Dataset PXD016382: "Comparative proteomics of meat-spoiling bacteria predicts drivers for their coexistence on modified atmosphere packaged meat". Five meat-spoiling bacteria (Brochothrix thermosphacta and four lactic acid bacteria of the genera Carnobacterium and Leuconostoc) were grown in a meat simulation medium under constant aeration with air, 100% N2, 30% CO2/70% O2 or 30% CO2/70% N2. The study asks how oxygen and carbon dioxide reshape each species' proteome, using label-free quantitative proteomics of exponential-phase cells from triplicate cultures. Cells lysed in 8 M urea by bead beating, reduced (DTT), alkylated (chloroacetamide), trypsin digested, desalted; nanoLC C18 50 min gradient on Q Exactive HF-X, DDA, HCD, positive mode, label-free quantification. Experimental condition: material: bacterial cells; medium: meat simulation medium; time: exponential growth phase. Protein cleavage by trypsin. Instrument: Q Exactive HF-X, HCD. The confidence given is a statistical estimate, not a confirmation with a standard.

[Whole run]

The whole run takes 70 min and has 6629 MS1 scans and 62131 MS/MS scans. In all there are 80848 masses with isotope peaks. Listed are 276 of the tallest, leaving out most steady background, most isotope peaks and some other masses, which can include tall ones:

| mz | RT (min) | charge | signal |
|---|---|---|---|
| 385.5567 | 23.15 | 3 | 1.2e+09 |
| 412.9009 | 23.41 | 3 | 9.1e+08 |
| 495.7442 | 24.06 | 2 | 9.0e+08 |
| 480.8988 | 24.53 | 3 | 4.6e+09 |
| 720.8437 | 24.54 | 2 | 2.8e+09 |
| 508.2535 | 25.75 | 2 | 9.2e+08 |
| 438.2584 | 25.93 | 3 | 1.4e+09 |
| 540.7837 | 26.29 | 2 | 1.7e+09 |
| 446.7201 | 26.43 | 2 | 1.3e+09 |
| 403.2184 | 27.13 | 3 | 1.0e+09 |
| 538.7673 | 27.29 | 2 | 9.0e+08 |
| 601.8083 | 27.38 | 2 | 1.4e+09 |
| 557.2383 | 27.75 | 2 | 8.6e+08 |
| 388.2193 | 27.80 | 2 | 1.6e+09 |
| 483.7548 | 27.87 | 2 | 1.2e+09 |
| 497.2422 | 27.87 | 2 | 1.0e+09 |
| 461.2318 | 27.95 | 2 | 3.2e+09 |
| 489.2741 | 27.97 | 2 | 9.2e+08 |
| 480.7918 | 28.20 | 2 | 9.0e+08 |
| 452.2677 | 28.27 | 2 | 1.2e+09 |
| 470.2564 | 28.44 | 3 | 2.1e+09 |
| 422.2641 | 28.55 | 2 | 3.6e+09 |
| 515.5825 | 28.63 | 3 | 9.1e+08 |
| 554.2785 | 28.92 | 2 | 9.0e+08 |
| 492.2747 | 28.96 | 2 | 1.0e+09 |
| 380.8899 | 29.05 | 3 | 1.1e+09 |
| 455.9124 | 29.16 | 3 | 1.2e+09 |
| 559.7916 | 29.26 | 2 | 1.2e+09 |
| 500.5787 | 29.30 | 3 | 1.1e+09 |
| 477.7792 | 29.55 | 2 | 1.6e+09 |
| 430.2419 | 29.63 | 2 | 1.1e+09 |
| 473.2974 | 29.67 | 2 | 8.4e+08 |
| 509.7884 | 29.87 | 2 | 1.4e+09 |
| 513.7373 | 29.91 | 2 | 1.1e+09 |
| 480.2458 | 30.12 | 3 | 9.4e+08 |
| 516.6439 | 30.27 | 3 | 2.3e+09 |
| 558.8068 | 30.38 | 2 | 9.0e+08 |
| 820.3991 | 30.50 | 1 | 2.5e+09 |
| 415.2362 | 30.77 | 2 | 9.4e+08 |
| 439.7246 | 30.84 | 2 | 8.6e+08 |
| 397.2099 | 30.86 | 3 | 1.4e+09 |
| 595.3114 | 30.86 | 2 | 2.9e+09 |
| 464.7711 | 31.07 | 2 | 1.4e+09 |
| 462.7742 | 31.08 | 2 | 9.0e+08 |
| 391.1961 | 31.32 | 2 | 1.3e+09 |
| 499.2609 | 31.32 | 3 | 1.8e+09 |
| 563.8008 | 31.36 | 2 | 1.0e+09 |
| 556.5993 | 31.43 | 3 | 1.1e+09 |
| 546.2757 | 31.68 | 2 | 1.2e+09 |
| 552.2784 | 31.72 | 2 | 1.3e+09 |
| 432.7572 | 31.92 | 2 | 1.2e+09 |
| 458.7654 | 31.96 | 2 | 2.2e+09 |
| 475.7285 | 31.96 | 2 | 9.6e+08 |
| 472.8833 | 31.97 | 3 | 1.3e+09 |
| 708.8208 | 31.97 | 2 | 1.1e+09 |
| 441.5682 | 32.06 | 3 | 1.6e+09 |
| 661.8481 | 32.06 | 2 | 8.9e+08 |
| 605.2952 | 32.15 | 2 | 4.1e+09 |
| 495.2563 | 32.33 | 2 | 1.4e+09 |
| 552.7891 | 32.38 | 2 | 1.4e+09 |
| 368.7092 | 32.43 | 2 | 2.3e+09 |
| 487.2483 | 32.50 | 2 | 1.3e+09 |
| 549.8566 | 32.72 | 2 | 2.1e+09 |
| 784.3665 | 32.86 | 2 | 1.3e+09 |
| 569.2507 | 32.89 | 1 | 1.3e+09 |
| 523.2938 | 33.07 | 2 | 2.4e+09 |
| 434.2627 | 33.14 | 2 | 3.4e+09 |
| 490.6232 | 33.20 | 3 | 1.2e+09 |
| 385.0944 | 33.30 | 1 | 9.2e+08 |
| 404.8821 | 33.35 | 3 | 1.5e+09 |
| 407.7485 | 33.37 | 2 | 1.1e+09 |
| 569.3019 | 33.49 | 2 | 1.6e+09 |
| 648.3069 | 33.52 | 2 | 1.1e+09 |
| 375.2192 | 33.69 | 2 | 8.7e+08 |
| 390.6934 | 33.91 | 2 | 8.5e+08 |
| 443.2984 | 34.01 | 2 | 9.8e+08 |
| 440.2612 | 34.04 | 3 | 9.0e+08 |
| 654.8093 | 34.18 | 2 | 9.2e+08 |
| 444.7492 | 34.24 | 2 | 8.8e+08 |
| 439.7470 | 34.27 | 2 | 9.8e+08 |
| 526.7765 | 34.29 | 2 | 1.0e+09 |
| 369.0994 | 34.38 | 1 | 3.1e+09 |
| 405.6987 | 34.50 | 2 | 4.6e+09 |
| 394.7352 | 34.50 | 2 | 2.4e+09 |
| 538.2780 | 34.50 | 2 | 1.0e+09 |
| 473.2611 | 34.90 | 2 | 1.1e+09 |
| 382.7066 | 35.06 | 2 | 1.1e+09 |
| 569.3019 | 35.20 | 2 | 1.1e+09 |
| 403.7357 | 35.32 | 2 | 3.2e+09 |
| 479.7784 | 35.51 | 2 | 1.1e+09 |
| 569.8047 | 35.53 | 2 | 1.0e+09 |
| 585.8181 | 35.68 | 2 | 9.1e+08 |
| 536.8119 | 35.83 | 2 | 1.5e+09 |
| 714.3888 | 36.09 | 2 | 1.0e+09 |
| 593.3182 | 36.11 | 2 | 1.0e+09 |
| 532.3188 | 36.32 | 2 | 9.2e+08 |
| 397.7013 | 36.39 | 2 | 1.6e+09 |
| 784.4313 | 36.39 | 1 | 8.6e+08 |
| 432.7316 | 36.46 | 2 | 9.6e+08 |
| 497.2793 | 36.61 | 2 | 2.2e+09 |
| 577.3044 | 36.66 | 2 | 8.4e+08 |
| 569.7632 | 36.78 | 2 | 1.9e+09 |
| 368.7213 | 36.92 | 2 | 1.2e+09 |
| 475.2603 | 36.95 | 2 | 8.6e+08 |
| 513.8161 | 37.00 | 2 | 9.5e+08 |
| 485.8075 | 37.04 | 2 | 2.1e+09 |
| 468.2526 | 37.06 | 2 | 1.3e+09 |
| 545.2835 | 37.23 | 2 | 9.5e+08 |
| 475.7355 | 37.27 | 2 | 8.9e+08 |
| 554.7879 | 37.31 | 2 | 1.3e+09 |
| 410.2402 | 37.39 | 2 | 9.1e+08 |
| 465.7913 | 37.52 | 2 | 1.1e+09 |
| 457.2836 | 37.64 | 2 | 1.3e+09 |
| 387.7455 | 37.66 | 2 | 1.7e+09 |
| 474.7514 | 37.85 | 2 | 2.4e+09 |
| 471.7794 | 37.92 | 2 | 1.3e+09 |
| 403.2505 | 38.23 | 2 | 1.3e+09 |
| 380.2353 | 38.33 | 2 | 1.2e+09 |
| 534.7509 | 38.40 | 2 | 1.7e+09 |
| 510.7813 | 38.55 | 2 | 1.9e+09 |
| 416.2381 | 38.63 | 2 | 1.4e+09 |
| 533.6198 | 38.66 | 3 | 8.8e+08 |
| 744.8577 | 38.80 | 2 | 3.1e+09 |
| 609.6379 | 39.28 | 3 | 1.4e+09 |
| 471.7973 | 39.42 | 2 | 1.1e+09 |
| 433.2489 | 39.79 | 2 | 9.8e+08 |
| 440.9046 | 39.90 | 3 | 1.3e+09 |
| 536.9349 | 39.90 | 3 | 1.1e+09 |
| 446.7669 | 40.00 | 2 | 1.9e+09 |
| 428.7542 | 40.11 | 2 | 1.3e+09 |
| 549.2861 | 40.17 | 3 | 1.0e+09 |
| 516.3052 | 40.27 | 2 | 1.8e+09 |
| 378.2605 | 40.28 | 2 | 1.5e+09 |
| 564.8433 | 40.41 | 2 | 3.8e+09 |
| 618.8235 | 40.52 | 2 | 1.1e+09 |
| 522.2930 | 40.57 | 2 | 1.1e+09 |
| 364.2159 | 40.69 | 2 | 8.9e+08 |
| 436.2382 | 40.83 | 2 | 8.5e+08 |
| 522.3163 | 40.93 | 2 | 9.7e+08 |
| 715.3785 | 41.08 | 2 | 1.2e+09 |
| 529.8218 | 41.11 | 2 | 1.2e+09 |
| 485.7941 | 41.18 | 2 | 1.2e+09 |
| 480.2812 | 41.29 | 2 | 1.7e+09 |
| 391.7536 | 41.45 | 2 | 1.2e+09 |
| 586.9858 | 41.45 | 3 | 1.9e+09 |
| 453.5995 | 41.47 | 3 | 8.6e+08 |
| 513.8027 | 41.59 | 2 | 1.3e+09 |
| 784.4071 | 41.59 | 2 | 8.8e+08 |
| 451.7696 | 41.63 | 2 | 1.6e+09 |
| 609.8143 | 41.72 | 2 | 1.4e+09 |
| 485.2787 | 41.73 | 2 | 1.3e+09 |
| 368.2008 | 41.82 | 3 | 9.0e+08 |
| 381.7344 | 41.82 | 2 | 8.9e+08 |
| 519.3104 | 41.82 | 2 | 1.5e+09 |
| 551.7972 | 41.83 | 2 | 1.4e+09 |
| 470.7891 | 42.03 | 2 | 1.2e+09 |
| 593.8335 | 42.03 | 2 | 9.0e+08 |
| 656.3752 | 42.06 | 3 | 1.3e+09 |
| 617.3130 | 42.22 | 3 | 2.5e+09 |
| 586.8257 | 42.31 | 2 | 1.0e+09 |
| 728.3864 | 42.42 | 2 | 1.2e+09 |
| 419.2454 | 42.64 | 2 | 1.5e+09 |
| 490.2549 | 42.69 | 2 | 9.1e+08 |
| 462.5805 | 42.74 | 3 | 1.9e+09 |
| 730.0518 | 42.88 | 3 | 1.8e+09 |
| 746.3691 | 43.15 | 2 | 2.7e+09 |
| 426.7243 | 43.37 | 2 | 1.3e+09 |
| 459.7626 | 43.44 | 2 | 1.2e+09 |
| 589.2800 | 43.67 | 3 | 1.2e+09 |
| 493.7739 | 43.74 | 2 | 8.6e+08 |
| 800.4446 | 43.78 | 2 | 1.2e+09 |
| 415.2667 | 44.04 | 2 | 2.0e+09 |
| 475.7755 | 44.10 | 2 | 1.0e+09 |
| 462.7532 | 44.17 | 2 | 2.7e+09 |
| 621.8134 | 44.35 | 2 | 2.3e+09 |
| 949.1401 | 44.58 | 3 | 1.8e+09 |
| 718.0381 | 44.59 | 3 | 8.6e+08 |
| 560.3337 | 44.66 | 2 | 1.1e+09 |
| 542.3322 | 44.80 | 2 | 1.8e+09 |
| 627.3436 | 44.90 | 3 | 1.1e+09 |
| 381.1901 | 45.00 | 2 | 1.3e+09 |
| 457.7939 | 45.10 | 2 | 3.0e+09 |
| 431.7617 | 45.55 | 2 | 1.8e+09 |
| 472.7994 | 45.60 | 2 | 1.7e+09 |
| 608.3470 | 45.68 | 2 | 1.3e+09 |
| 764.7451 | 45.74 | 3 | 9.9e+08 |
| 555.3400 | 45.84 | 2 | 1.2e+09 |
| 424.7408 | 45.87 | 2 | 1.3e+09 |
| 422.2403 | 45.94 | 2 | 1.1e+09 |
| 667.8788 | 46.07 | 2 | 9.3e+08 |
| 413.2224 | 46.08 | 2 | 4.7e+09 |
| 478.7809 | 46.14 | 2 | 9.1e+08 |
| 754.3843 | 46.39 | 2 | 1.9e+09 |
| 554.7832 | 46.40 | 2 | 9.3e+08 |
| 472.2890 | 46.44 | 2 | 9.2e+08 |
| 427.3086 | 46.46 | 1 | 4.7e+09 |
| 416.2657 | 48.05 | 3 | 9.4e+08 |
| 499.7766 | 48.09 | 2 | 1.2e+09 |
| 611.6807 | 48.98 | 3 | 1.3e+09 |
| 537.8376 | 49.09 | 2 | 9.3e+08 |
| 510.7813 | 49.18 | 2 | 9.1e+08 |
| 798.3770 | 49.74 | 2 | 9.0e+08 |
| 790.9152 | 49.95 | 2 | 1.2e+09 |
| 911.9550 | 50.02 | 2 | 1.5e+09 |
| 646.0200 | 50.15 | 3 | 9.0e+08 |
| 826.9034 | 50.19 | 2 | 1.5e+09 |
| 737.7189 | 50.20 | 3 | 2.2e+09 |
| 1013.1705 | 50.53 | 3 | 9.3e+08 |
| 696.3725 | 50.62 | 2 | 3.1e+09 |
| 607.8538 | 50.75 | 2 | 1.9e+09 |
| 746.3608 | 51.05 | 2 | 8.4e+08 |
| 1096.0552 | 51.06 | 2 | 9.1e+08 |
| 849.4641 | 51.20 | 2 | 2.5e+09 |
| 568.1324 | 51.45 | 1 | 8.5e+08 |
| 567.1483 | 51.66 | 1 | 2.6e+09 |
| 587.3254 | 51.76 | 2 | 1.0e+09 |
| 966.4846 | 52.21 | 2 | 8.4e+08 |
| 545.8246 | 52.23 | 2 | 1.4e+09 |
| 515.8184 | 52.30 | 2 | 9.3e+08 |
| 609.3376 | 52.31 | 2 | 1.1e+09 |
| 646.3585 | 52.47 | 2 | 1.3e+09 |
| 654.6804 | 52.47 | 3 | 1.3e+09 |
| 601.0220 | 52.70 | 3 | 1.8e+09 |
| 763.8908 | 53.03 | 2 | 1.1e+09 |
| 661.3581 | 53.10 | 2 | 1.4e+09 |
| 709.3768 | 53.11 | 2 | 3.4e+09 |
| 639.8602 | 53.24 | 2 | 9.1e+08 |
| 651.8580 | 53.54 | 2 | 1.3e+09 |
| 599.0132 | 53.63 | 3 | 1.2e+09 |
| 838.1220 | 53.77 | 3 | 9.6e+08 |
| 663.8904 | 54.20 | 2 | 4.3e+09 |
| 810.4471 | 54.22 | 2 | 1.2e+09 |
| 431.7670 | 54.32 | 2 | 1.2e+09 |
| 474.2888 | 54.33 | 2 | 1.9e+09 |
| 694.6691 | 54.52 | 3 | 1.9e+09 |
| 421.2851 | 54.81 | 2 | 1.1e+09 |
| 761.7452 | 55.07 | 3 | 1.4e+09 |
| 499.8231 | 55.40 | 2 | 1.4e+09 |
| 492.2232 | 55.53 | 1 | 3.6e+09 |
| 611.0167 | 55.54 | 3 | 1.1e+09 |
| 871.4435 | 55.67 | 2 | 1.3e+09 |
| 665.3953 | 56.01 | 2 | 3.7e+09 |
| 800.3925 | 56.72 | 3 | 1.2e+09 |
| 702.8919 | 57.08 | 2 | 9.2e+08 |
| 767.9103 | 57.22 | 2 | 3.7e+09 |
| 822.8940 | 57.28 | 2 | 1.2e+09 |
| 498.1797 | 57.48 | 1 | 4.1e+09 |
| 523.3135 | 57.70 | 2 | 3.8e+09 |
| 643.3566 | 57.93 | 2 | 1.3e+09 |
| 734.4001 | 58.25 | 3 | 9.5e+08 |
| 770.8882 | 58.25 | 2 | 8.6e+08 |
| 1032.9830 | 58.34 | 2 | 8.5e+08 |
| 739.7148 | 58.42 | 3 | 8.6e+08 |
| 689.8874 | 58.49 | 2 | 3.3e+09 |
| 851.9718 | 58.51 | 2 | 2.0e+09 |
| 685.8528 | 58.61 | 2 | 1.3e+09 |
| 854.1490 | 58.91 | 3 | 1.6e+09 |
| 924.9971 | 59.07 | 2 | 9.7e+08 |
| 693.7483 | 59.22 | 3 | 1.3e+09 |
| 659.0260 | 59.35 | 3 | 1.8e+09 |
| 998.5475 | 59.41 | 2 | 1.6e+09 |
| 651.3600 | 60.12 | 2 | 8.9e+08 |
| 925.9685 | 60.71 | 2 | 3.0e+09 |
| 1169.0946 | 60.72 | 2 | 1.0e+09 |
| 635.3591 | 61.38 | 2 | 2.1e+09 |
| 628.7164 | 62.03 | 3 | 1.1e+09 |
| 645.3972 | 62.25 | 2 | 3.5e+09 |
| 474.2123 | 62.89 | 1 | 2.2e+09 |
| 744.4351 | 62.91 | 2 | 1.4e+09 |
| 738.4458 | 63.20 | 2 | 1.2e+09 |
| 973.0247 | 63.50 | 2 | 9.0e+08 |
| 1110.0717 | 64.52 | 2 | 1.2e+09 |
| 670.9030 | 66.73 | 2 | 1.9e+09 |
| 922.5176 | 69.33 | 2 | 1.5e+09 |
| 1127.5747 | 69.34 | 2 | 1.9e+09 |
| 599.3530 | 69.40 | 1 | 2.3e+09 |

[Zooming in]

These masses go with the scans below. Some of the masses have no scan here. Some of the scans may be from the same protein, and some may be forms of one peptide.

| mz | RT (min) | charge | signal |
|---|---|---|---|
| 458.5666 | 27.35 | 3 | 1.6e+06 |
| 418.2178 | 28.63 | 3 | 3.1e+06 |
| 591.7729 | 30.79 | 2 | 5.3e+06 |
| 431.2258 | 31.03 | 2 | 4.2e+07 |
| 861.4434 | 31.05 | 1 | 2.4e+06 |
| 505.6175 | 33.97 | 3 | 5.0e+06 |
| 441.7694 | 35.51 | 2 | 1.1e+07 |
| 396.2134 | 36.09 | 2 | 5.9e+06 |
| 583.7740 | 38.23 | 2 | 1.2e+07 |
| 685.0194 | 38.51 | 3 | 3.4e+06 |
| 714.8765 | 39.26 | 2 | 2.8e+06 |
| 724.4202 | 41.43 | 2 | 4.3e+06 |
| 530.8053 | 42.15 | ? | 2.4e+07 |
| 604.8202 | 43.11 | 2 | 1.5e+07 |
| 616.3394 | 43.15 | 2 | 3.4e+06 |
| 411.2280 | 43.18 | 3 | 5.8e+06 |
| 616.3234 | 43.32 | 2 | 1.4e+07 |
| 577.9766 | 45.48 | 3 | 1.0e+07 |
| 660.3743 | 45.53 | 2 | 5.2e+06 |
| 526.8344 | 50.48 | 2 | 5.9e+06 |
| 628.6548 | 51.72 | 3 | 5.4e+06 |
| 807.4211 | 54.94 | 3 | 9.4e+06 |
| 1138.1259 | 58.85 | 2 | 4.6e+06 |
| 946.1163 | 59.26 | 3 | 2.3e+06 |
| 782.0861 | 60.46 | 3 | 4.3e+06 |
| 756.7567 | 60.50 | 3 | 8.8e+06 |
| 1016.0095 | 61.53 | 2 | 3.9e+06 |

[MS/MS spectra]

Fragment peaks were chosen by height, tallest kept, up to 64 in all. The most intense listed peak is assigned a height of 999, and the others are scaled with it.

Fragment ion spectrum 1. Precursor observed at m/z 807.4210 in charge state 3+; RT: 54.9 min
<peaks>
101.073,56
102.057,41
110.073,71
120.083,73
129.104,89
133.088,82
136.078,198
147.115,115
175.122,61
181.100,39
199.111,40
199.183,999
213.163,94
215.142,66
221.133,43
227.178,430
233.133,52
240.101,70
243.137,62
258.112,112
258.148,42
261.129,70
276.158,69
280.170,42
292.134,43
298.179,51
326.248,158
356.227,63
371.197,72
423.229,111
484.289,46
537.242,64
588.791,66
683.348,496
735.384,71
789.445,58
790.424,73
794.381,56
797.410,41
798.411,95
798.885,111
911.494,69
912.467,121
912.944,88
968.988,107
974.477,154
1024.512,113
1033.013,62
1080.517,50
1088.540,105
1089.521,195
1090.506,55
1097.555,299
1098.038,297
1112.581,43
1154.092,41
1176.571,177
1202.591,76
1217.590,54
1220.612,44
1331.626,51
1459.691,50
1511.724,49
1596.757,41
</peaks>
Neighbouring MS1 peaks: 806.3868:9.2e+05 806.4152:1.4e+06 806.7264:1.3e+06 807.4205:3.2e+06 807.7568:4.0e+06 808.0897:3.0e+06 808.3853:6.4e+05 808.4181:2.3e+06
Assignments:
y1	147.115
y2	276.158
y3	423.229
y5	683.348
y7	974.477
y9	1202.591
y10	1331.626
y11	1459.691
y12	1596.757
y12++	798.885
y15++	968.988
y16++	1033.013
y18++	1154.092
b2	227.178
b3	356.227
b4	484.289
y1-H2O	129.104
y2-H2O	258.148
y6-NH3	794.381
y16-NH3++	1024.512
y17-H2O++	1088.540
a2	199.183
internal-LE-CO	215.142
internal-PY-CO	233.133
internal-EQ-H2O	240.101
internal-LE	243.137
internal-EQ	258.112
internal-PY	261.129
internal-YQ	292.134
internal-LEQ	371.197
internal-PYFE	537.242
imm(Q)	101.073
imm(E)	102.057
imm(H)	110.073
imm(F)	120.083
imm(Y)	136.078
Candidate sequences:
1) LLEQINLHQELDYQPYFEK: confident, 99%

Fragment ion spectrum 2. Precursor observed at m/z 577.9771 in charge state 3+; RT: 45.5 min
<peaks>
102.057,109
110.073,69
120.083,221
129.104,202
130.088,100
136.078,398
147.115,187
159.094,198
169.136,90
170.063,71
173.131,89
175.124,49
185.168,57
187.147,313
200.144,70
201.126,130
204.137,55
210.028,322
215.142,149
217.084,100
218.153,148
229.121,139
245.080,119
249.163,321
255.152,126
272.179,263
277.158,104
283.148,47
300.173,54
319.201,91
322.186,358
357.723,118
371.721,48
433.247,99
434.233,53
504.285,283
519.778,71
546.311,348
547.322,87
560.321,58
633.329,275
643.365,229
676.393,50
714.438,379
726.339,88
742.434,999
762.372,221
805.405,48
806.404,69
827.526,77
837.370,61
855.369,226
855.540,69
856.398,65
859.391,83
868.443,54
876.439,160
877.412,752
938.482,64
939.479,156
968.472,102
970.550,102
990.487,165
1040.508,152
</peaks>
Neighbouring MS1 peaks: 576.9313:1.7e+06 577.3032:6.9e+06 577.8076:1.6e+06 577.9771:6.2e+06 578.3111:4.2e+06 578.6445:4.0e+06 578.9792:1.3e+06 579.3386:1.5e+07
Assignments:
y1	147.115
y2	218.153
y3	319.201
y4	433.247
y5	504.285
y6	633.329
y7	762.372
y9	990.487
b4	546.311
b5	643.365
b5++	322.186
b6	742.434
b6++	371.721
b8	970.550
y1-H2O	129.104
y1-NH3	130.088
y2-H2O	200.144
y2-NH3	201.126
y8-H2O	859.391
a6	714.438
imm(E)	102.057
imm(F)	120.083
Candidate sequences:
1) FRIEPVIDEEANTAK: confident, 99%

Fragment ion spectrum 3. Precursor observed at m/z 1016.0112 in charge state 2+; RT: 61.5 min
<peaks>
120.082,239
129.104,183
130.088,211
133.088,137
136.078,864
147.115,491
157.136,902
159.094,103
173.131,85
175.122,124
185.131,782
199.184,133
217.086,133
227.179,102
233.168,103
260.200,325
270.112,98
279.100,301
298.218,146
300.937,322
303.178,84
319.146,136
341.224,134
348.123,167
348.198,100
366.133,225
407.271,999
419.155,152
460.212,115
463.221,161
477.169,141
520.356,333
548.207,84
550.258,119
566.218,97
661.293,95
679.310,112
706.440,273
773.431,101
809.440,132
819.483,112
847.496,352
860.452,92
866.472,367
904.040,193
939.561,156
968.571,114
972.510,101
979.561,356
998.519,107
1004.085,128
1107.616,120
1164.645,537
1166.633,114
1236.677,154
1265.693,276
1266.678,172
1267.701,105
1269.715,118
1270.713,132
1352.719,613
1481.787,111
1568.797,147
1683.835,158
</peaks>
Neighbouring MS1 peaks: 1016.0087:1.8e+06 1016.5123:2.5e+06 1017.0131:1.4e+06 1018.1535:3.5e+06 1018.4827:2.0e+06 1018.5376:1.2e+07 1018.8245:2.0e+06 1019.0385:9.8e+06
Assignments:
y1	147.115
y2	260.200
y3	407.271
y4	520.356
y5	706.440
y6	866.472
y7	979.561
y8	1107.616
y9	1164.645
y10	1265.693
y11	1352.719
y13	1568.797
y14	1683.835
b2	185.131
b3	348.198
b4	463.221
b5	550.258
b6	679.310
y1-H2O	129.104
y1-NH3	130.088
b6-H2O	661.293
a2	157.136
internal-SE	217.086
internal-YD	279.100
internal-YDS-H2O	348.123
internal-YDS	366.133
imm(F)	120.082
imm(Y)	136.078
imm(W)	159.094
Candidate sequences:
1) AIYDSESTGQLC[Carbamidomethyl]WIFLK: possible, 50%
2) AIYDSESTGQLC[Carbamidomethyl]WIFIK: possible, 50%

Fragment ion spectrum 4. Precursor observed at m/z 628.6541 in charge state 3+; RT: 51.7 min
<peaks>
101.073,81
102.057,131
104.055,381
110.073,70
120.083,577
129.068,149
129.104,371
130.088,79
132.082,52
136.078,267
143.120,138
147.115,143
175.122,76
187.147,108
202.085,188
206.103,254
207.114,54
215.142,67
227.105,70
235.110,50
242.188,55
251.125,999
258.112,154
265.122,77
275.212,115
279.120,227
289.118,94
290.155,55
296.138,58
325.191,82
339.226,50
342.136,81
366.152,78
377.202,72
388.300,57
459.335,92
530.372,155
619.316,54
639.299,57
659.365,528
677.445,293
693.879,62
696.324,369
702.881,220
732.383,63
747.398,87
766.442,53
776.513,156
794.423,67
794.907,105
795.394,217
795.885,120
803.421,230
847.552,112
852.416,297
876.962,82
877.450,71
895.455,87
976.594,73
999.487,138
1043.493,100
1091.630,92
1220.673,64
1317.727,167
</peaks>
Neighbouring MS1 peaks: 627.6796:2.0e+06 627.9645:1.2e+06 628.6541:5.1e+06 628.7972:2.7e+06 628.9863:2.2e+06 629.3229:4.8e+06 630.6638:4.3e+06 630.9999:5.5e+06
Assignments:
y1	147.115
y2	275.212
y3	388.300
y4	459.335
y5	530.372
y6	677.445
y6++	339.226
y7	776.513
y8	847.552
y9	976.594
y10	1091.630
y11	1220.673
y12	1317.727
y12++	659.365
y13++	702.881
y15++	803.421
y16++	876.962
b2	279.120
b3	366.152
y1-H2O	129.104
y1-NH3	130.088
y13-H2O++	693.879
y15-H2O++	794.423
y15-NH3++	794.907
a2	251.125
internal-SN	202.085
internal-FS-CO	207.114
internal-PE	227.105
internal-FS	235.110
internal-LK	242.188
internal-SNS	289.118
internal-FAA	290.155
internal-PED	342.136
imm(E)	102.057
imm(M)	104.055
imm(F)	120.083
Candidate sequences:
1) MFSNSPEDEAVFAALKK: confident, 99%
Apparently also in the isolation window: GAEFGVGFDMAR, charge 2, m/z 628.80; its peaks: b2 129.068, y1 175.122, b3 258.112, y3 377.202, y5 639.299, y6 696.324, y7 795.394, y8 852.416, y9 999.487

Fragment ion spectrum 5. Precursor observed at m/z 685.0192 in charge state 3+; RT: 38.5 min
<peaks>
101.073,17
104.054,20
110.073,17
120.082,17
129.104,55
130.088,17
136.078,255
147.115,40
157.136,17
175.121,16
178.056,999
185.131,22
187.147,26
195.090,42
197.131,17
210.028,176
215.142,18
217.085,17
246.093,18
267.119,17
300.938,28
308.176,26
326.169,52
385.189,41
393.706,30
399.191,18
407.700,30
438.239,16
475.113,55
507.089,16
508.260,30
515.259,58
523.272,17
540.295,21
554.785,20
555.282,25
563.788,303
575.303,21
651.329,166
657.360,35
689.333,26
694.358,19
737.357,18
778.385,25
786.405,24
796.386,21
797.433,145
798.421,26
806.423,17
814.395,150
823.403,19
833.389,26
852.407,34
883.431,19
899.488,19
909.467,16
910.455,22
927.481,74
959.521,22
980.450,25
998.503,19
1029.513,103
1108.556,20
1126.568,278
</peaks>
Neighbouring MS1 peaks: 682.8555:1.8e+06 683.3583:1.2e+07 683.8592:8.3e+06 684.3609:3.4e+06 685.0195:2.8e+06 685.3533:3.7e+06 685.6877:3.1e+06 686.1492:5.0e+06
Assignments:
y1	147.115
y3	438.239
y4	575.303
y6	833.389
y8	1029.513
y8++	515.259
y9	1126.568
y9++	563.788
y16++	998.503
b2	195.090
b3	308.176
b5	523.272
b6	651.329
b6++	326.169
b7	814.395
b7++	407.700
b8	927.481
y1-H2O	129.104
y1-NH3	130.088
y9-H2O	1108.556
y9-H2O++	554.785
b7-H2O	796.386
b7-NH3++	399.191
b8-H2O	909.467
b8-NH3	910.455
a7	786.405
a8	899.488
internal-LT-CO	187.147
internal-PV	197.131
internal-LT	215.142
internal-PPVEEH	689.333
imm(Q)	101.073
imm(H)	110.073
imm(Y)	136.078
y9-H2O++ iso1	555.282
Candidate sequences:
1) GHLTNQYLPPVEEHYQK: confident, 99%

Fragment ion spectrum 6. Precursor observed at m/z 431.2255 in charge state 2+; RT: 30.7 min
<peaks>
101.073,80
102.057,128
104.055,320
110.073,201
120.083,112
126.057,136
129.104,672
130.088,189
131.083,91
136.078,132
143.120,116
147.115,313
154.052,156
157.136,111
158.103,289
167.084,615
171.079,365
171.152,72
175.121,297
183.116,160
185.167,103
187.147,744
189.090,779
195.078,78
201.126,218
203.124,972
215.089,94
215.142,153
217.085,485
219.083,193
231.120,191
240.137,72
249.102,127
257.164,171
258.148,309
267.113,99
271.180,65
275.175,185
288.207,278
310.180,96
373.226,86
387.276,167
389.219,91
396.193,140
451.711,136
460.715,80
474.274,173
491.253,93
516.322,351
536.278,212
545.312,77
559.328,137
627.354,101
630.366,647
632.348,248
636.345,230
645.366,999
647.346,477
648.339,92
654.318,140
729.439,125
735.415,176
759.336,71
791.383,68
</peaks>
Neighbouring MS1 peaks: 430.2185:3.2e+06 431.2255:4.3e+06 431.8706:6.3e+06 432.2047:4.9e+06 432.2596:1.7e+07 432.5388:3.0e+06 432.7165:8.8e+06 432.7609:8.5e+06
Assignments:
y1	175.121
y2	288.207
y3	387.276
y4	516.322
y5	645.366
b2	217.085
y2-NH3	271.180
y5-H2O	627.354
a2	189.090
imm(E)	102.057
Candidate sequences:
1) SEEEVLR: confident, 98%
Apparently also in the isolation window: MVAGLNQK, charge 2, m/z 430.75; its peaks: y1 147.115, b2 231.120, y2 275.175, y3 389.219, y5 559.328, y6 630.366, y7 729.439

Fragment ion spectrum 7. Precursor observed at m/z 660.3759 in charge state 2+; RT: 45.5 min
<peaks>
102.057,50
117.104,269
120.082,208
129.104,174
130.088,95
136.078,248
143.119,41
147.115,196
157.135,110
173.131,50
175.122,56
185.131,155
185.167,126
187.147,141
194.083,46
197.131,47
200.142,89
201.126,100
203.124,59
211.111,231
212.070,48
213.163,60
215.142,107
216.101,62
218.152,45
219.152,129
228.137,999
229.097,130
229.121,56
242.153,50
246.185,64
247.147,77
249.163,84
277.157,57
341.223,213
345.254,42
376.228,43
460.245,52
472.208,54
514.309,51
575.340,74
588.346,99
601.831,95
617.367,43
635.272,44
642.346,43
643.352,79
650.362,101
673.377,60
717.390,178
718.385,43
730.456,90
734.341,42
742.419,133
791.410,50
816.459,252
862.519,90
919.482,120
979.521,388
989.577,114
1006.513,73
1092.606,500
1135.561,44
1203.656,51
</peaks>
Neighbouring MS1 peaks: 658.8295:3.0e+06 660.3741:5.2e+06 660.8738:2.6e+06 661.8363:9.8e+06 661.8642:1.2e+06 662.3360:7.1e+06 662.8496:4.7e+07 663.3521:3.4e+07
Assignments:
y1	147.115
y2	246.185
y3	345.254
y5	588.346
y6	717.390
y7	816.459
y8	979.521
y9	1092.606
b2	228.137
b3	341.223
y1-H2O	129.104
y1-NH3	130.088
y10-H2O++	601.831
b2-NH3	211.111
a2	200.142
internal-VE-CO	201.126
internal-VE	229.121
internal-QL	242.153
internal-LY-CO	249.163
internal-LY	277.157
internal-LYV	376.228
internal-VENE	472.208
imm(E)	102.057
imm(Y)	136.078
Candidate sequences:
1) VQLYVENEVVK: confident, 99%

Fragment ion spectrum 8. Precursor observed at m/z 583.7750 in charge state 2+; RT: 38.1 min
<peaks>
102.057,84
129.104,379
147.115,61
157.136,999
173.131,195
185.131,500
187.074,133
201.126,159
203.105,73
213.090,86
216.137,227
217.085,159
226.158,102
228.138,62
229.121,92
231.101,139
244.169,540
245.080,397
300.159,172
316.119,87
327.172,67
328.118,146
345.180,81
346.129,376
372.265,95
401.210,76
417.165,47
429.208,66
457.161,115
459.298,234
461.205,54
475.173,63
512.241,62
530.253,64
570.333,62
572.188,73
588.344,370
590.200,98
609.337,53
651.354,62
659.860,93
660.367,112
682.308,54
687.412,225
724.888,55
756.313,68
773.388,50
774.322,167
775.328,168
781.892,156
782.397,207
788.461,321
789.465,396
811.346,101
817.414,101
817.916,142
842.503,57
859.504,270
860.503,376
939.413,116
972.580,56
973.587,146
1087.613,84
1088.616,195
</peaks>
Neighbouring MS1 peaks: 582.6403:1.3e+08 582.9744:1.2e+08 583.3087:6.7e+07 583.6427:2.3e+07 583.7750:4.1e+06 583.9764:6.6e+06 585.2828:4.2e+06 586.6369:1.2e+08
Assignments:
y5	682.308
y6	811.346
y7	939.413
b3	228.138
y7-H2O++	461.205
Candidate sequences:
1) GAVQEDNFMR: probable, 90%

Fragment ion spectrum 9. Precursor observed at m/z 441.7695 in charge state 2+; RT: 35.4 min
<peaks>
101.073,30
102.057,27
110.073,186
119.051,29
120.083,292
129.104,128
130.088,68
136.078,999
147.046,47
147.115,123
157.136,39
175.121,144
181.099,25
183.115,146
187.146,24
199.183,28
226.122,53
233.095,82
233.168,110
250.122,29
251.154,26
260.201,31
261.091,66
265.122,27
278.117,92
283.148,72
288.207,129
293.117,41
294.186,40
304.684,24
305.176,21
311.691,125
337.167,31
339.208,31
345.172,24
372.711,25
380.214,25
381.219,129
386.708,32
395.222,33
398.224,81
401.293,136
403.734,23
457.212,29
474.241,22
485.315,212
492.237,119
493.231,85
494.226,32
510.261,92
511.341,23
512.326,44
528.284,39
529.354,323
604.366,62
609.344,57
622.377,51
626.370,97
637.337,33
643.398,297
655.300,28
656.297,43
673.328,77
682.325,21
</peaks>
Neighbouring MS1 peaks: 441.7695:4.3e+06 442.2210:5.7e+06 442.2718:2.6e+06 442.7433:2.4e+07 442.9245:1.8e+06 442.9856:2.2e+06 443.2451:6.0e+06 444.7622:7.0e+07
Assignments:
y1	147.115
y2	260.201
y4	485.315
y5	622.377
y5++	311.691
b3	398.224
y1-H2O	129.104
y1-NH3	130.088
b3-H2O	380.214
a2	233.168
internal-PQL	339.208
imm(Q)	101.073
imm(H)	110.073
imm(F)	120.083
Candidate sequences:
1) FLHPQLK: probable, 95%

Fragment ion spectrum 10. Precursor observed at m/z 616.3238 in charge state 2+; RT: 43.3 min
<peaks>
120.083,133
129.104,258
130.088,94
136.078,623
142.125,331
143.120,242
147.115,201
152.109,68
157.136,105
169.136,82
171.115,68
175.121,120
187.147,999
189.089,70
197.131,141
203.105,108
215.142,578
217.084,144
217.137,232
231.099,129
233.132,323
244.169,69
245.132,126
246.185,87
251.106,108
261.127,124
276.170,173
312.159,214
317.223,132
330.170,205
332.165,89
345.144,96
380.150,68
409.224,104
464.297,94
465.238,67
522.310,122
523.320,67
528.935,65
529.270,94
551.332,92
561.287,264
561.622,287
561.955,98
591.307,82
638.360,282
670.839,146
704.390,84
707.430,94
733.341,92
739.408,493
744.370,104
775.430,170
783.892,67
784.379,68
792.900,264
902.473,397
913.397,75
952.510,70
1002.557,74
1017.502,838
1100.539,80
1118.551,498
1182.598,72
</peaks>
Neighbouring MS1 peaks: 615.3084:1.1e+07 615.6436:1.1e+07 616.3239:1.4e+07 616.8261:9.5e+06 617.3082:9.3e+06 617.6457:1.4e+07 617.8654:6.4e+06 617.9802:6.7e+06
Assignments:
y1	147.115
y2	246.185
y3	317.223
y4	464.297
y5++	276.170
y6	638.360
y7	739.408
y8	902.473
y9	1017.502
y10	1118.551
b2	215.142
b3	330.170
y1-H2O	129.104
y1-NH3	130.088
y10-H2O	1100.539
b2-H2O	197.131
b3-H2O	312.159
a2	187.147
internal-AV-CO	143.120
internal-AV	171.115
internal-TS	189.089
internal-TD	217.084
internal-TDY	380.150
imm(F)	120.083
imm(Y)	136.078
Candidate sequences:
1) ITDYTSSFAVK: confident, 99%

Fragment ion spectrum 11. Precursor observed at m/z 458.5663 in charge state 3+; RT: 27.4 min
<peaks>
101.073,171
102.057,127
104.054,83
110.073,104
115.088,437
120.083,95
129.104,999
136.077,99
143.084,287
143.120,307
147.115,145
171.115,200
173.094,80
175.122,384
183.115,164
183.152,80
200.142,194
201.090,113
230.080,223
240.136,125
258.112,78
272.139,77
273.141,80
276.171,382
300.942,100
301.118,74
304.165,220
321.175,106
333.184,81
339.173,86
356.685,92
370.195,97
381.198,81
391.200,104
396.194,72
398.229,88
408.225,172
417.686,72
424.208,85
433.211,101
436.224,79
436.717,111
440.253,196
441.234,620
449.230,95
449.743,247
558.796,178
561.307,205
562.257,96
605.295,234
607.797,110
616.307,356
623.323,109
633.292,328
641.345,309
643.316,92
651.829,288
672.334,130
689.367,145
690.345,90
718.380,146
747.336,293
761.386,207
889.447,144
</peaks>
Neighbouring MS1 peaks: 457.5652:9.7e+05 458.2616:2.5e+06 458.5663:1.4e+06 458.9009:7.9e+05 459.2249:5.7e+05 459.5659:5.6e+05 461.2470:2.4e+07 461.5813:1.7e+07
Assignments:
y1	175.122
y2	304.165
y3	433.211
y4	562.257
y5	633.292
y6	761.386
y6++	381.198
y7	889.447
y9++	558.796
y10++	616.307
y11++	651.829
b2	143.084
b3	258.112
y7-H2O++	436.224
y7-NH3++	436.717
y10-NH3++	607.797
y11-NH3++	643.316
a2	115.088
internal-ADN	301.118
imm(Q)	101.073
imm(E)	102.057
Candidate sequences:
1) AADNLQKAEEER: confident, 99%

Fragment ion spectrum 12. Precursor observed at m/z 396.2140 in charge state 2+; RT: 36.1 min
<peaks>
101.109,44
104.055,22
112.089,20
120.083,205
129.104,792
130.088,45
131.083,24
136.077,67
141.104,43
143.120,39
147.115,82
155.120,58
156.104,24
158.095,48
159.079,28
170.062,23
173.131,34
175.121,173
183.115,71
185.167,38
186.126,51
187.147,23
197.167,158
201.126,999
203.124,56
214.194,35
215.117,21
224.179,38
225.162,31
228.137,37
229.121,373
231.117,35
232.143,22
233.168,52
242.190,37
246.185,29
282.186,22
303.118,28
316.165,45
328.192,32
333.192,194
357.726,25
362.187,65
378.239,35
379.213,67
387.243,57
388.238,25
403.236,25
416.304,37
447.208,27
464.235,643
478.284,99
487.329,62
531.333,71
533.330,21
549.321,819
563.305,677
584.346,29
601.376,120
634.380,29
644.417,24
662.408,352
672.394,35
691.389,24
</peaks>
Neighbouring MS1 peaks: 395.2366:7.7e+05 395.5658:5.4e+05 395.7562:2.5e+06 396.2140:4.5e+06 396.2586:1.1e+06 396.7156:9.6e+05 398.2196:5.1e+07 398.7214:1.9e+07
Assignments:
y1	175.121
y3	333.192
y4	464.235
y5	563.305
b2	229.121
b3	328.192
y1-NH3	158.095
y3-NH3	316.165
y4-NH3	447.208
a2	201.126
internal-SA-CO	131.083
internal-SA	159.079
internal-VM-CO	203.124
internal-VM	231.117
imm(M)	104.055
imm(R-NH3)	112.089
Candidate sequences:
1) DLVMSAR: probable, 90%
Apparently also in the isolation window: KIAVFGR, charge 2, m/z 395.76; its peaks: y2 232.143, b2 242.190, y3 379.213, y4 478.284, y5 549.321, y6 662.408

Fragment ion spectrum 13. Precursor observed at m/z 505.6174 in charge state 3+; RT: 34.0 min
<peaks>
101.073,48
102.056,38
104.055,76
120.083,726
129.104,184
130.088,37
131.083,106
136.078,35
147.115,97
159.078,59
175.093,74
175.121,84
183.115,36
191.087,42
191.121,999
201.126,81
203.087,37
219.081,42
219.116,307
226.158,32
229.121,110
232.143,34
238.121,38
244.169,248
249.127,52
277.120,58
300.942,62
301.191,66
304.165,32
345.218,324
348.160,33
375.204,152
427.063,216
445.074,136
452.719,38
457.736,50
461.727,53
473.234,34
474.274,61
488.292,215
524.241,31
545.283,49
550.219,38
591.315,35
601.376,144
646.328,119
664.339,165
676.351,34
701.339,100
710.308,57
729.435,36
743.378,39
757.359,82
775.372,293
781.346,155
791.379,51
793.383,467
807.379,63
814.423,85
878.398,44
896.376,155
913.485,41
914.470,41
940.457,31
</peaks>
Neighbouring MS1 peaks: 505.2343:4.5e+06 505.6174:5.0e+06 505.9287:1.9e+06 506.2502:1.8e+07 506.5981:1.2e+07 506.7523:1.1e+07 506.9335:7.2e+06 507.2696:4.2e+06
Assignments:
y1	175.121
y2	304.165
y3	375.204
y4	488.292
y5	601.376
y5++	301.191
y6	729.435
b8	914.470
b8++	457.736
b2-NH3	183.115
imm(Q)	101.073
imm(E)	102.056
Candidate sequences:
1) AKKEEAEQLLAER: probable, 90%

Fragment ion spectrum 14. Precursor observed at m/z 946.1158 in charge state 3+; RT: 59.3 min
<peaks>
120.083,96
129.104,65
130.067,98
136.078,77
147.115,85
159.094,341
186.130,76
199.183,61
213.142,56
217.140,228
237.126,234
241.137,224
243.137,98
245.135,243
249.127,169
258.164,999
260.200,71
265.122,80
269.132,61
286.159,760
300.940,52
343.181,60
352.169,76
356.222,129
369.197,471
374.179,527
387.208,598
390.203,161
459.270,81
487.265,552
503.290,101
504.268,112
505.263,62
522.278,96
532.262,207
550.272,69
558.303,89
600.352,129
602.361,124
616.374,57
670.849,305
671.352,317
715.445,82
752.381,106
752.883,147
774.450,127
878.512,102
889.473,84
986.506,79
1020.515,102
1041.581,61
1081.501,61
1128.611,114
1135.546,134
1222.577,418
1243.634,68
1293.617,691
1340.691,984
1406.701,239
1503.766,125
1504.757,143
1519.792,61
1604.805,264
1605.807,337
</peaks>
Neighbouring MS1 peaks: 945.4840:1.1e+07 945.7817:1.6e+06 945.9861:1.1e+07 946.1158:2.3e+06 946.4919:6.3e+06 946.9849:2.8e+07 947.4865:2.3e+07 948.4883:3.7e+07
Assignments:
y1	147.115
y9	986.506
y5-H2O++	269.132
y10-H2O++	550.272
a2	249.127
imm(F)	120.083
imm(Y)	136.078
Candidate sequences:
1) EFSGDDILVAHNASFDMGFLNTSYGK via the M+1 peak: unlikely, 35%
2) another sequence or form: likely, 65%

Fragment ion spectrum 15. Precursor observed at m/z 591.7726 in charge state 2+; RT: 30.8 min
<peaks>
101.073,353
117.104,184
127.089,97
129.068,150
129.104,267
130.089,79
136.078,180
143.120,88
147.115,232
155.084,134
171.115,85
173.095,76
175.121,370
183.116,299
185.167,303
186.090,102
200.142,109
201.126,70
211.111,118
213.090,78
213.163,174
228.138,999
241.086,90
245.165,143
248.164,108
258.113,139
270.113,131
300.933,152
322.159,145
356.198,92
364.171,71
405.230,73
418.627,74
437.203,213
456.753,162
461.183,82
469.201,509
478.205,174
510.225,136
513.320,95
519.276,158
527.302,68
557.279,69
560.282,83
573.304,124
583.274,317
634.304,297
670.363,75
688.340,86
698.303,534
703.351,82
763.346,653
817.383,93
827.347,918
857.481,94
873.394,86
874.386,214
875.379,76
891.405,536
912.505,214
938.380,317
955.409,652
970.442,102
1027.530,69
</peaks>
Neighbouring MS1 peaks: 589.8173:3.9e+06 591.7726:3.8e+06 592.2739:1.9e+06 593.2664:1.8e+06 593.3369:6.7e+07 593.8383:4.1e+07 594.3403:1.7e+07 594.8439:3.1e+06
Compared with scan 8, the neutral mass is about 16.00 Da heavier. Shared peaks include that scan's b3. Moved by the same mass: scan 8's y5 to 698.303, y6 to 827.347, y7 to 955.409.
Assignments:
y1	175.121
y2	322.159
y4	583.274
y5	698.303
y6	827.347
y7	955.409
y7++	478.205
b2	129.068
b3	228.138
b4	356.198
y3-CH4SO	405.230
y4-CH4SO	519.276
y5-CH4SO	634.304
y6-CH4SO	763.346
y7-CH4SO	891.405
y7-NH3	938.380
y7-H2O++	469.201
a2	101.073
a3	200.142
internal-AV-CO	143.120
internal-AV	171.115
internal-QE	258.113
Candidate sequences:
1) GAVQEDNFM[Oxidation]R: confident, 99%

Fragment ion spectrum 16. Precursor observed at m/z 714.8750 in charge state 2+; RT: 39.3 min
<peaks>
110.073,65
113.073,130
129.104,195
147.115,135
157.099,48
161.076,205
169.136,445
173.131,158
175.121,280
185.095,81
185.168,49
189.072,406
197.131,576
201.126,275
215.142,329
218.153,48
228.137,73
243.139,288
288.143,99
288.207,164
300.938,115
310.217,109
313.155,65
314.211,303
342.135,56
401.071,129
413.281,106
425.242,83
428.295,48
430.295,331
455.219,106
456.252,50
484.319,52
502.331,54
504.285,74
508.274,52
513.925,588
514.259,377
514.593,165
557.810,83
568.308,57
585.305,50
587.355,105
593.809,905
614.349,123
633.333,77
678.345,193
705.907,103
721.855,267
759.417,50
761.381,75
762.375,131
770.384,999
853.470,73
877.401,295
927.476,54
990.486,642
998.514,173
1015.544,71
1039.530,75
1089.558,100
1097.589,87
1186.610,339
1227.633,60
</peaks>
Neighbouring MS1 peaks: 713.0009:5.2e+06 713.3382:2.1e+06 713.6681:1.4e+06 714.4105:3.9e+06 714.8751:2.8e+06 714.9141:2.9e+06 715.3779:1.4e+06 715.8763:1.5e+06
Compared with scan 2, the neutral mass is about 303.17 Da lighter. Shared peaks include scan 2's y1, y2, y5, y6, y7 and y9. Moved by the same mass: that scan's b4 to 243.139 (b2 here).
Assignments:
y1	147.115
y2	218.153
y5	504.285
y6	633.333
y7	762.375
y8	877.401
y9	990.486
y10	1089.558
y11	1186.610
y11++	593.809
b2	243.139
y1-H2O	129.104
y2-NH3	201.126
a2	215.142
internal-PVI	310.217
internal-PVID	425.242
Candidate sequences:
1) IEPVIDEEANTAK: confident, 99%
Apparently also in the isolation window: SIIVAQEAADRVR, charge 2, m/z 714.41; its peaks: y1 175.121, b3 314.211, b4 413.281, y3 430.295, b5 484.319, y9 1015.544

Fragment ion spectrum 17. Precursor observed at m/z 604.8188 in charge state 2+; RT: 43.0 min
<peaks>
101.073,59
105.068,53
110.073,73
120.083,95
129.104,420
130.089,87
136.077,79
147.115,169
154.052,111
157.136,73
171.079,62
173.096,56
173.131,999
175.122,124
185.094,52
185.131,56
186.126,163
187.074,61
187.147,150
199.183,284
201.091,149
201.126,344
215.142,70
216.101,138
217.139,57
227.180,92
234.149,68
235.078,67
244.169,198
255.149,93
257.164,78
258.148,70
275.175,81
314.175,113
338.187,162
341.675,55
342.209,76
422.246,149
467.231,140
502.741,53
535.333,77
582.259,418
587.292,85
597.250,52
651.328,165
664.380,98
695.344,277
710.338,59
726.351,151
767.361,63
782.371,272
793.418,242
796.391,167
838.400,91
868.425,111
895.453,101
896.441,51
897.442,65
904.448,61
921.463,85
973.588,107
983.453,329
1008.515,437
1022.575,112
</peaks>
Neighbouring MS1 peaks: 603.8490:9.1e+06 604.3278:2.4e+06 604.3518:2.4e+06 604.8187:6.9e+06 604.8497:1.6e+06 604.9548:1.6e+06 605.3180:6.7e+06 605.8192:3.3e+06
Assignments:
y1	147.115
y2	275.175
y3	422.246
y4	535.333
y5	664.380
y6	793.418
y8	1008.515
b2	201.126
y1-H2O	129.104
y1-NH3	130.089
y2-H2O	257.164
y2-NH3	258.148
y7-NH3	904.448
a2	173.131
imm(Q)	101.073
imm(F)	120.083
Candidate sequences:
1) SLSQEELFQK: confident, 99%

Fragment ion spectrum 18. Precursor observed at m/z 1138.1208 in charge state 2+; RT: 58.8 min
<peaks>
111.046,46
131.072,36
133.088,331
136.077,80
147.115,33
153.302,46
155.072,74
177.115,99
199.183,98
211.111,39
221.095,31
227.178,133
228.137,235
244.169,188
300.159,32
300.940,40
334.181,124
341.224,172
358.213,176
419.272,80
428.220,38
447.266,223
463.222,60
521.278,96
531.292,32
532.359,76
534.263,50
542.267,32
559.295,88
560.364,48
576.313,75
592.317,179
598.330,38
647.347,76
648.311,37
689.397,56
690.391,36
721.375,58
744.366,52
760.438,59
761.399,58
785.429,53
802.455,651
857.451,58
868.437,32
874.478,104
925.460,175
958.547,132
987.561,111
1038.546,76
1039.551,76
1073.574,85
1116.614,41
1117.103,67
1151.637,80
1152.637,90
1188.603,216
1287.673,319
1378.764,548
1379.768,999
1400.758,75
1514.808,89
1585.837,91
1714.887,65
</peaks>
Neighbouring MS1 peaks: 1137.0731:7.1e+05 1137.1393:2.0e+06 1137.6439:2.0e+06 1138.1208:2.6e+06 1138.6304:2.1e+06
Assignments:
y1	147.115
y2	244.169
y3	358.213
y4	521.278
y5	592.317
y7	802.455
y9	958.547
y10	1073.574
y11	1188.603
y12	1287.673
y13	1400.758
y14	1514.808
y15	1585.837
y16	1714.887
b2	227.178
b4	447.266
b6	689.397
b7	760.438
b8	874.478
b9	987.561
y7-NH3	785.429
b8-NH3	857.451
a2	199.183
a4	419.272
internal-YG	221.095
internal-NI	228.137
internal-GIE	300.159
internal-LYG	334.181
internal-IEAN	428.220
internal-YGIE	463.222
internal-PIAYN	559.295
imm(Y)	136.077
Candidate sequences:
1) ILYGIEANIVDDGVPIAYNPK via the M+1 peak: confident, 99%

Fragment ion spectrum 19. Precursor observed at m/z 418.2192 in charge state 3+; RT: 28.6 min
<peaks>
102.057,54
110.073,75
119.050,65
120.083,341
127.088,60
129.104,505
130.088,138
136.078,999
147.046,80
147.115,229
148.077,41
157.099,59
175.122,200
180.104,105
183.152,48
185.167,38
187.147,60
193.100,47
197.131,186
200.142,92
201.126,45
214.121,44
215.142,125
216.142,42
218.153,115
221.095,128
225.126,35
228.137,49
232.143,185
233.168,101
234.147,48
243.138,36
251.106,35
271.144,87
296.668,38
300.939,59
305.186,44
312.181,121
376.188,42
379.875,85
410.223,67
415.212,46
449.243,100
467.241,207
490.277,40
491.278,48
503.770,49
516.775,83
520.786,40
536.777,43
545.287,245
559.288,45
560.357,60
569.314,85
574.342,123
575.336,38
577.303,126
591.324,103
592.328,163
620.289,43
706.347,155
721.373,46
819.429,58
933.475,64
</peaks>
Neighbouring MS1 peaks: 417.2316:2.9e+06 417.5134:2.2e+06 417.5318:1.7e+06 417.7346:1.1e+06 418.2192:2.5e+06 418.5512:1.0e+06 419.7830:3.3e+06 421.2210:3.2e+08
Assignments:
y1	175.122
y2	312.181
y3	449.243
y3++	225.126
y4	577.303
y5	706.347
y6	819.429
y6++	410.223
y7	933.475
y7++	467.241
y8++	516.775
y9++	545.287
b2	221.095
y4-H2O	559.288
y9-NH3++	536.777
a2	193.100
internal-GVN	271.144
imm(E)	102.057
imm(H)	110.073
imm(Y)	136.078
Candidate sequences:
1) YGVNLEQHHR: probable, 90%

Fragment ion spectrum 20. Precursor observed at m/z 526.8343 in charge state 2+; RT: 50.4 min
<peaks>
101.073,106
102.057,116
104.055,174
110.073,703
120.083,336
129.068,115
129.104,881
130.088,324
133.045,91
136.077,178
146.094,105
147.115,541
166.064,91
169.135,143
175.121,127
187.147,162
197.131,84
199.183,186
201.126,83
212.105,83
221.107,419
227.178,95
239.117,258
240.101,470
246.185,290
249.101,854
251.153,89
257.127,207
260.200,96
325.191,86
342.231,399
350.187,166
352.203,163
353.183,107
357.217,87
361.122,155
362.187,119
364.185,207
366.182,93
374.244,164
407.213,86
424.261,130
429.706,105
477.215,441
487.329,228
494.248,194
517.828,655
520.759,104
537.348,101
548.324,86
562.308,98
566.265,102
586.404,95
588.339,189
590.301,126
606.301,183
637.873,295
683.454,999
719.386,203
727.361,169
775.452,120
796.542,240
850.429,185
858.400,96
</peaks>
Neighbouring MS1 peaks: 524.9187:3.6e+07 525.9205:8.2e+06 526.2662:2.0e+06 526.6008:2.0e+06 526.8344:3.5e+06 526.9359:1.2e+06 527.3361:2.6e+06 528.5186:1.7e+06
Assignments:
y1	147.115
y2	260.200
y3	374.244
y4	487.329
y5	586.404
y6	683.454
y6++	342.231
y7	796.542
b2	257.127
y1-H2O	129.104
y1-NH3	130.088
y3-NH3	357.217
b2-H2O	239.117
b2-NH3	240.101
b3-H2O	352.203
b3-NH3	353.183
b5-H2O	548.324
b7-H2O	775.452
a1	101.073
p-H2O++	517.828
internal-PVLN	424.261
internal-PVLNL	537.348
Candidate sequences:
1) QQLPVLNLK: confident, 99%

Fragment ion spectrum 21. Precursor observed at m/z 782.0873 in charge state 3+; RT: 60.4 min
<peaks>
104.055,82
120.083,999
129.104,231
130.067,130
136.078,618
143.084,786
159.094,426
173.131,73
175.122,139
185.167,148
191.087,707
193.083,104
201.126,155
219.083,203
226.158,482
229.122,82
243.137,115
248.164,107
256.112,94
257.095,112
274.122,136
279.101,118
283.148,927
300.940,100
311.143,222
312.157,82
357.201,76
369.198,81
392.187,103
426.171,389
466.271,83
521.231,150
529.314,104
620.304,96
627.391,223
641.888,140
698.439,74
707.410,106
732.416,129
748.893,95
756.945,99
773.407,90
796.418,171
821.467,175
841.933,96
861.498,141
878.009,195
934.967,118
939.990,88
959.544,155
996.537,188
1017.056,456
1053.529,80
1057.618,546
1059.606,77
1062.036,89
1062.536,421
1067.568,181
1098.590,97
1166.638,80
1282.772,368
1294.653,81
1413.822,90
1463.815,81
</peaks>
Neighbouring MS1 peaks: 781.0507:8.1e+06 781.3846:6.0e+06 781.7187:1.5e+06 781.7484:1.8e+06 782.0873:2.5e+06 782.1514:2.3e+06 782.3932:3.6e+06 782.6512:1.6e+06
Assignments:
y1	175.122
y5	627.391
y7	861.498
y9	1057.618
y9++	529.314
y11	1282.772
y11++	641.888
y12	1413.822
y12++	707.410
y13++	756.945
y14++	821.467
y15++	878.009
y16++	959.544
y17++	1017.056
y18++	1098.590
b2	311.143
b3	426.171
a2	283.148
internal-EV-CO	201.126
internal-PK	226.158
internal-EV	229.122
internal-LE	243.137
internal-YD	279.101
internal-MPK	357.201
internal-DYL	392.187
internal-DYLE	521.231
imm(M)	104.055
imm(F)	120.083
imm(Y)	136.078
Candidate sequences:
1) FYDYLEVMPKPVYAPLIER via the M+1 peak: confident, 99%

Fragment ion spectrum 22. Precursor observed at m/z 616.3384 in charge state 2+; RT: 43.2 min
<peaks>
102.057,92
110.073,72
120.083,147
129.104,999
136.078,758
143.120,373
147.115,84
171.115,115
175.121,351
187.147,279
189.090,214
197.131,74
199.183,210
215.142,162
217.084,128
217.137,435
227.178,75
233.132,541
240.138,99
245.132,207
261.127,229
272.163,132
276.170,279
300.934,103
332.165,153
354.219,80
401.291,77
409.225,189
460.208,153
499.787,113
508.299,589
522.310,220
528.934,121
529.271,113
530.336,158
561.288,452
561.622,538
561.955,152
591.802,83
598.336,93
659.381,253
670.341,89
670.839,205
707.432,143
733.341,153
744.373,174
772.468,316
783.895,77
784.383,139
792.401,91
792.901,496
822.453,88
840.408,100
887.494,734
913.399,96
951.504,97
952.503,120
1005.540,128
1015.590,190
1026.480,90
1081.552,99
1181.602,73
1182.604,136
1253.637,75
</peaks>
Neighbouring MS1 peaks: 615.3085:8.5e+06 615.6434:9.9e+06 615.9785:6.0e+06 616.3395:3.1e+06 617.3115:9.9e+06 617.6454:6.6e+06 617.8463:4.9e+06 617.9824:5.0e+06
Assignments:
y1	175.121
y3	401.291
y4	530.336
y5	659.381
y6	772.468
y7	887.494
y8	1015.590
y8++	508.299
b2	217.084
b4	460.208
y8-NH3++	499.787
a2	189.090
imm(E)	102.057
Candidate sequences:
1) SEKDLEEIIR: confident, 99%
Apparently also in the isolation window: YPPFSATEEDGKIYAR, charge 3, m/z 615.31; its peaks: b2 261.127, y3 409.225, y4 522.310, y6 707.432, y7 822.453, y8 951.504, y10 1181.602

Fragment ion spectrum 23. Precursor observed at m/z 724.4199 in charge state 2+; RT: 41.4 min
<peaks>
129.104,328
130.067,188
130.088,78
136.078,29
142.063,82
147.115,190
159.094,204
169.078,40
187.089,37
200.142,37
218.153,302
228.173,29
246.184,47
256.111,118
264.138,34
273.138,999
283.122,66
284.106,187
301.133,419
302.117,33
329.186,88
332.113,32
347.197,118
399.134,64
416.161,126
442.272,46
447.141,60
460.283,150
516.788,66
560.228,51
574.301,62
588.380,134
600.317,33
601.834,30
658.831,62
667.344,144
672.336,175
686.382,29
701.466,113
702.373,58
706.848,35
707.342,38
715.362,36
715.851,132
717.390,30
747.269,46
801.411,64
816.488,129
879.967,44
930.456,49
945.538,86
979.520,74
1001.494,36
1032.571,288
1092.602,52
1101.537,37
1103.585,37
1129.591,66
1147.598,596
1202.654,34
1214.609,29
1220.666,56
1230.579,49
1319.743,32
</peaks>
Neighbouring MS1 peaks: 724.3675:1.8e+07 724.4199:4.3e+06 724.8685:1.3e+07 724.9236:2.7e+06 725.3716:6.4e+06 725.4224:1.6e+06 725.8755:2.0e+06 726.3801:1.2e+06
Relative to scan 7, the neutral mass is about 128.09 Da heavier. Shared peaks include that scan's y1, y2, y6, y8 and y9.
Assignments:
y1	147.115
y2	246.184
y6	717.390
y8	979.520
y9	1092.602
y10	1220.666
y11	1319.743
b2	228.173
b9	1103.585
b10	1202.654
b10++	601.834
y1-H2O	129.104
y1-NH3	130.088
imm(Y)	136.078
Candidate sequences:
1) KVQLYVENEVVK: probable, 90%
Apparently also in the isolation window: NWDSEDIKIEAK, charge 2, m/z 724.37; its peaks: y2 218.153, b2 301.133, y3 347.197, b3 416.161, y4 460.283, y5 588.380, y6 701.466, b6 747.269, y7 816.488, y8 945.538, y9 1032.571, b9 1101.537, y10 1147.598, b10 1230.579

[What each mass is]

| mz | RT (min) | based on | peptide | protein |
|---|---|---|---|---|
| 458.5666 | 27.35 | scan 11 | AADNLQKAEEER | polC |
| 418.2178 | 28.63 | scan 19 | YGVNLEQHHR | polC |
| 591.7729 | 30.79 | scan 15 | GAVQEDNFM[Oxidation]R | polC |
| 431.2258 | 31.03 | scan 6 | SEEEVLR | polC |
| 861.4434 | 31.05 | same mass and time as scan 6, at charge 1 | SEEEVLR | polC |
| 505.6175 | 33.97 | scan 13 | AKKEEAEQLLAER | polC |
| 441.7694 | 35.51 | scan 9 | FLHPQLK | polC |
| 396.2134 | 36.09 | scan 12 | DLVMSAR | polC |
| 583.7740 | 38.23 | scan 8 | GAVQEDNFMR | polC |
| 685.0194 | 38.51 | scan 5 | GHLTNQYLPPVEEHYQK | polC |
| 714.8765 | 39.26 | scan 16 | IEPVIDEEANTAK | polC |
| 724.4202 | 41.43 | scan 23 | KVQLYVENEVVK | polC |
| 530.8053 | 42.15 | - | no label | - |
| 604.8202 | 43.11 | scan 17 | SLSQEELFQK | polC |
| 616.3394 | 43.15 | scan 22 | SEKDLEEIIR | polC |
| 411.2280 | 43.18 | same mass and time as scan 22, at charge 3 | SEKDLEEIIR | polC |
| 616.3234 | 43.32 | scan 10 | ITDYTSSFAVK | polC |
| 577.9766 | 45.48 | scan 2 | FRIEPVIDEEANTAK | polC |
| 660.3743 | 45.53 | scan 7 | VQLYVENEVVK | polC |
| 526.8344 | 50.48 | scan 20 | QQLPVLNLK | polC |
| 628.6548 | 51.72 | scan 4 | MFSNSPEDEAVFAALKK | polC |
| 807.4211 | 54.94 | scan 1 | LLEQINLHQELDYQPYFEK | polC |
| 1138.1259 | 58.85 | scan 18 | ILYGIEANIVDDGVPIAYNPK via the M+1 peak | polC |
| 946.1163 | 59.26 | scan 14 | EFSGDDILVAHNASFDMGFLNTSYGK via the M+1 peak (only a guess) | polC, if the peptide is right |
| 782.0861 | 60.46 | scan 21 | FYDYLEVMPKPVYAPLIER via the M+1 peak | polC |
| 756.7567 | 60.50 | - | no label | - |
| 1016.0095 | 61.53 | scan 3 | AIYDSESTGQLC[Carbamidomethyl]WIFLK (I or L uncertain) | polC |

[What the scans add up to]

- Scans 1, 2, 3, 4, 5, 6, 7, 8, 9, 10, 11, 12, 13, 15, 16, 17, 18, 19, 20, 21, 22 and 23: 21 peptides of DNA polymerase III PolC-type (polC, A0AAW9JNV0). These scans cover residues 2-30, 117-154, 160-174, 180-204, 271-298, 306-322, 400-420, 493-499, 547-553, 564-590, 694-712 and 717-726 of its 1449 residues. Scan 14 may belong here too.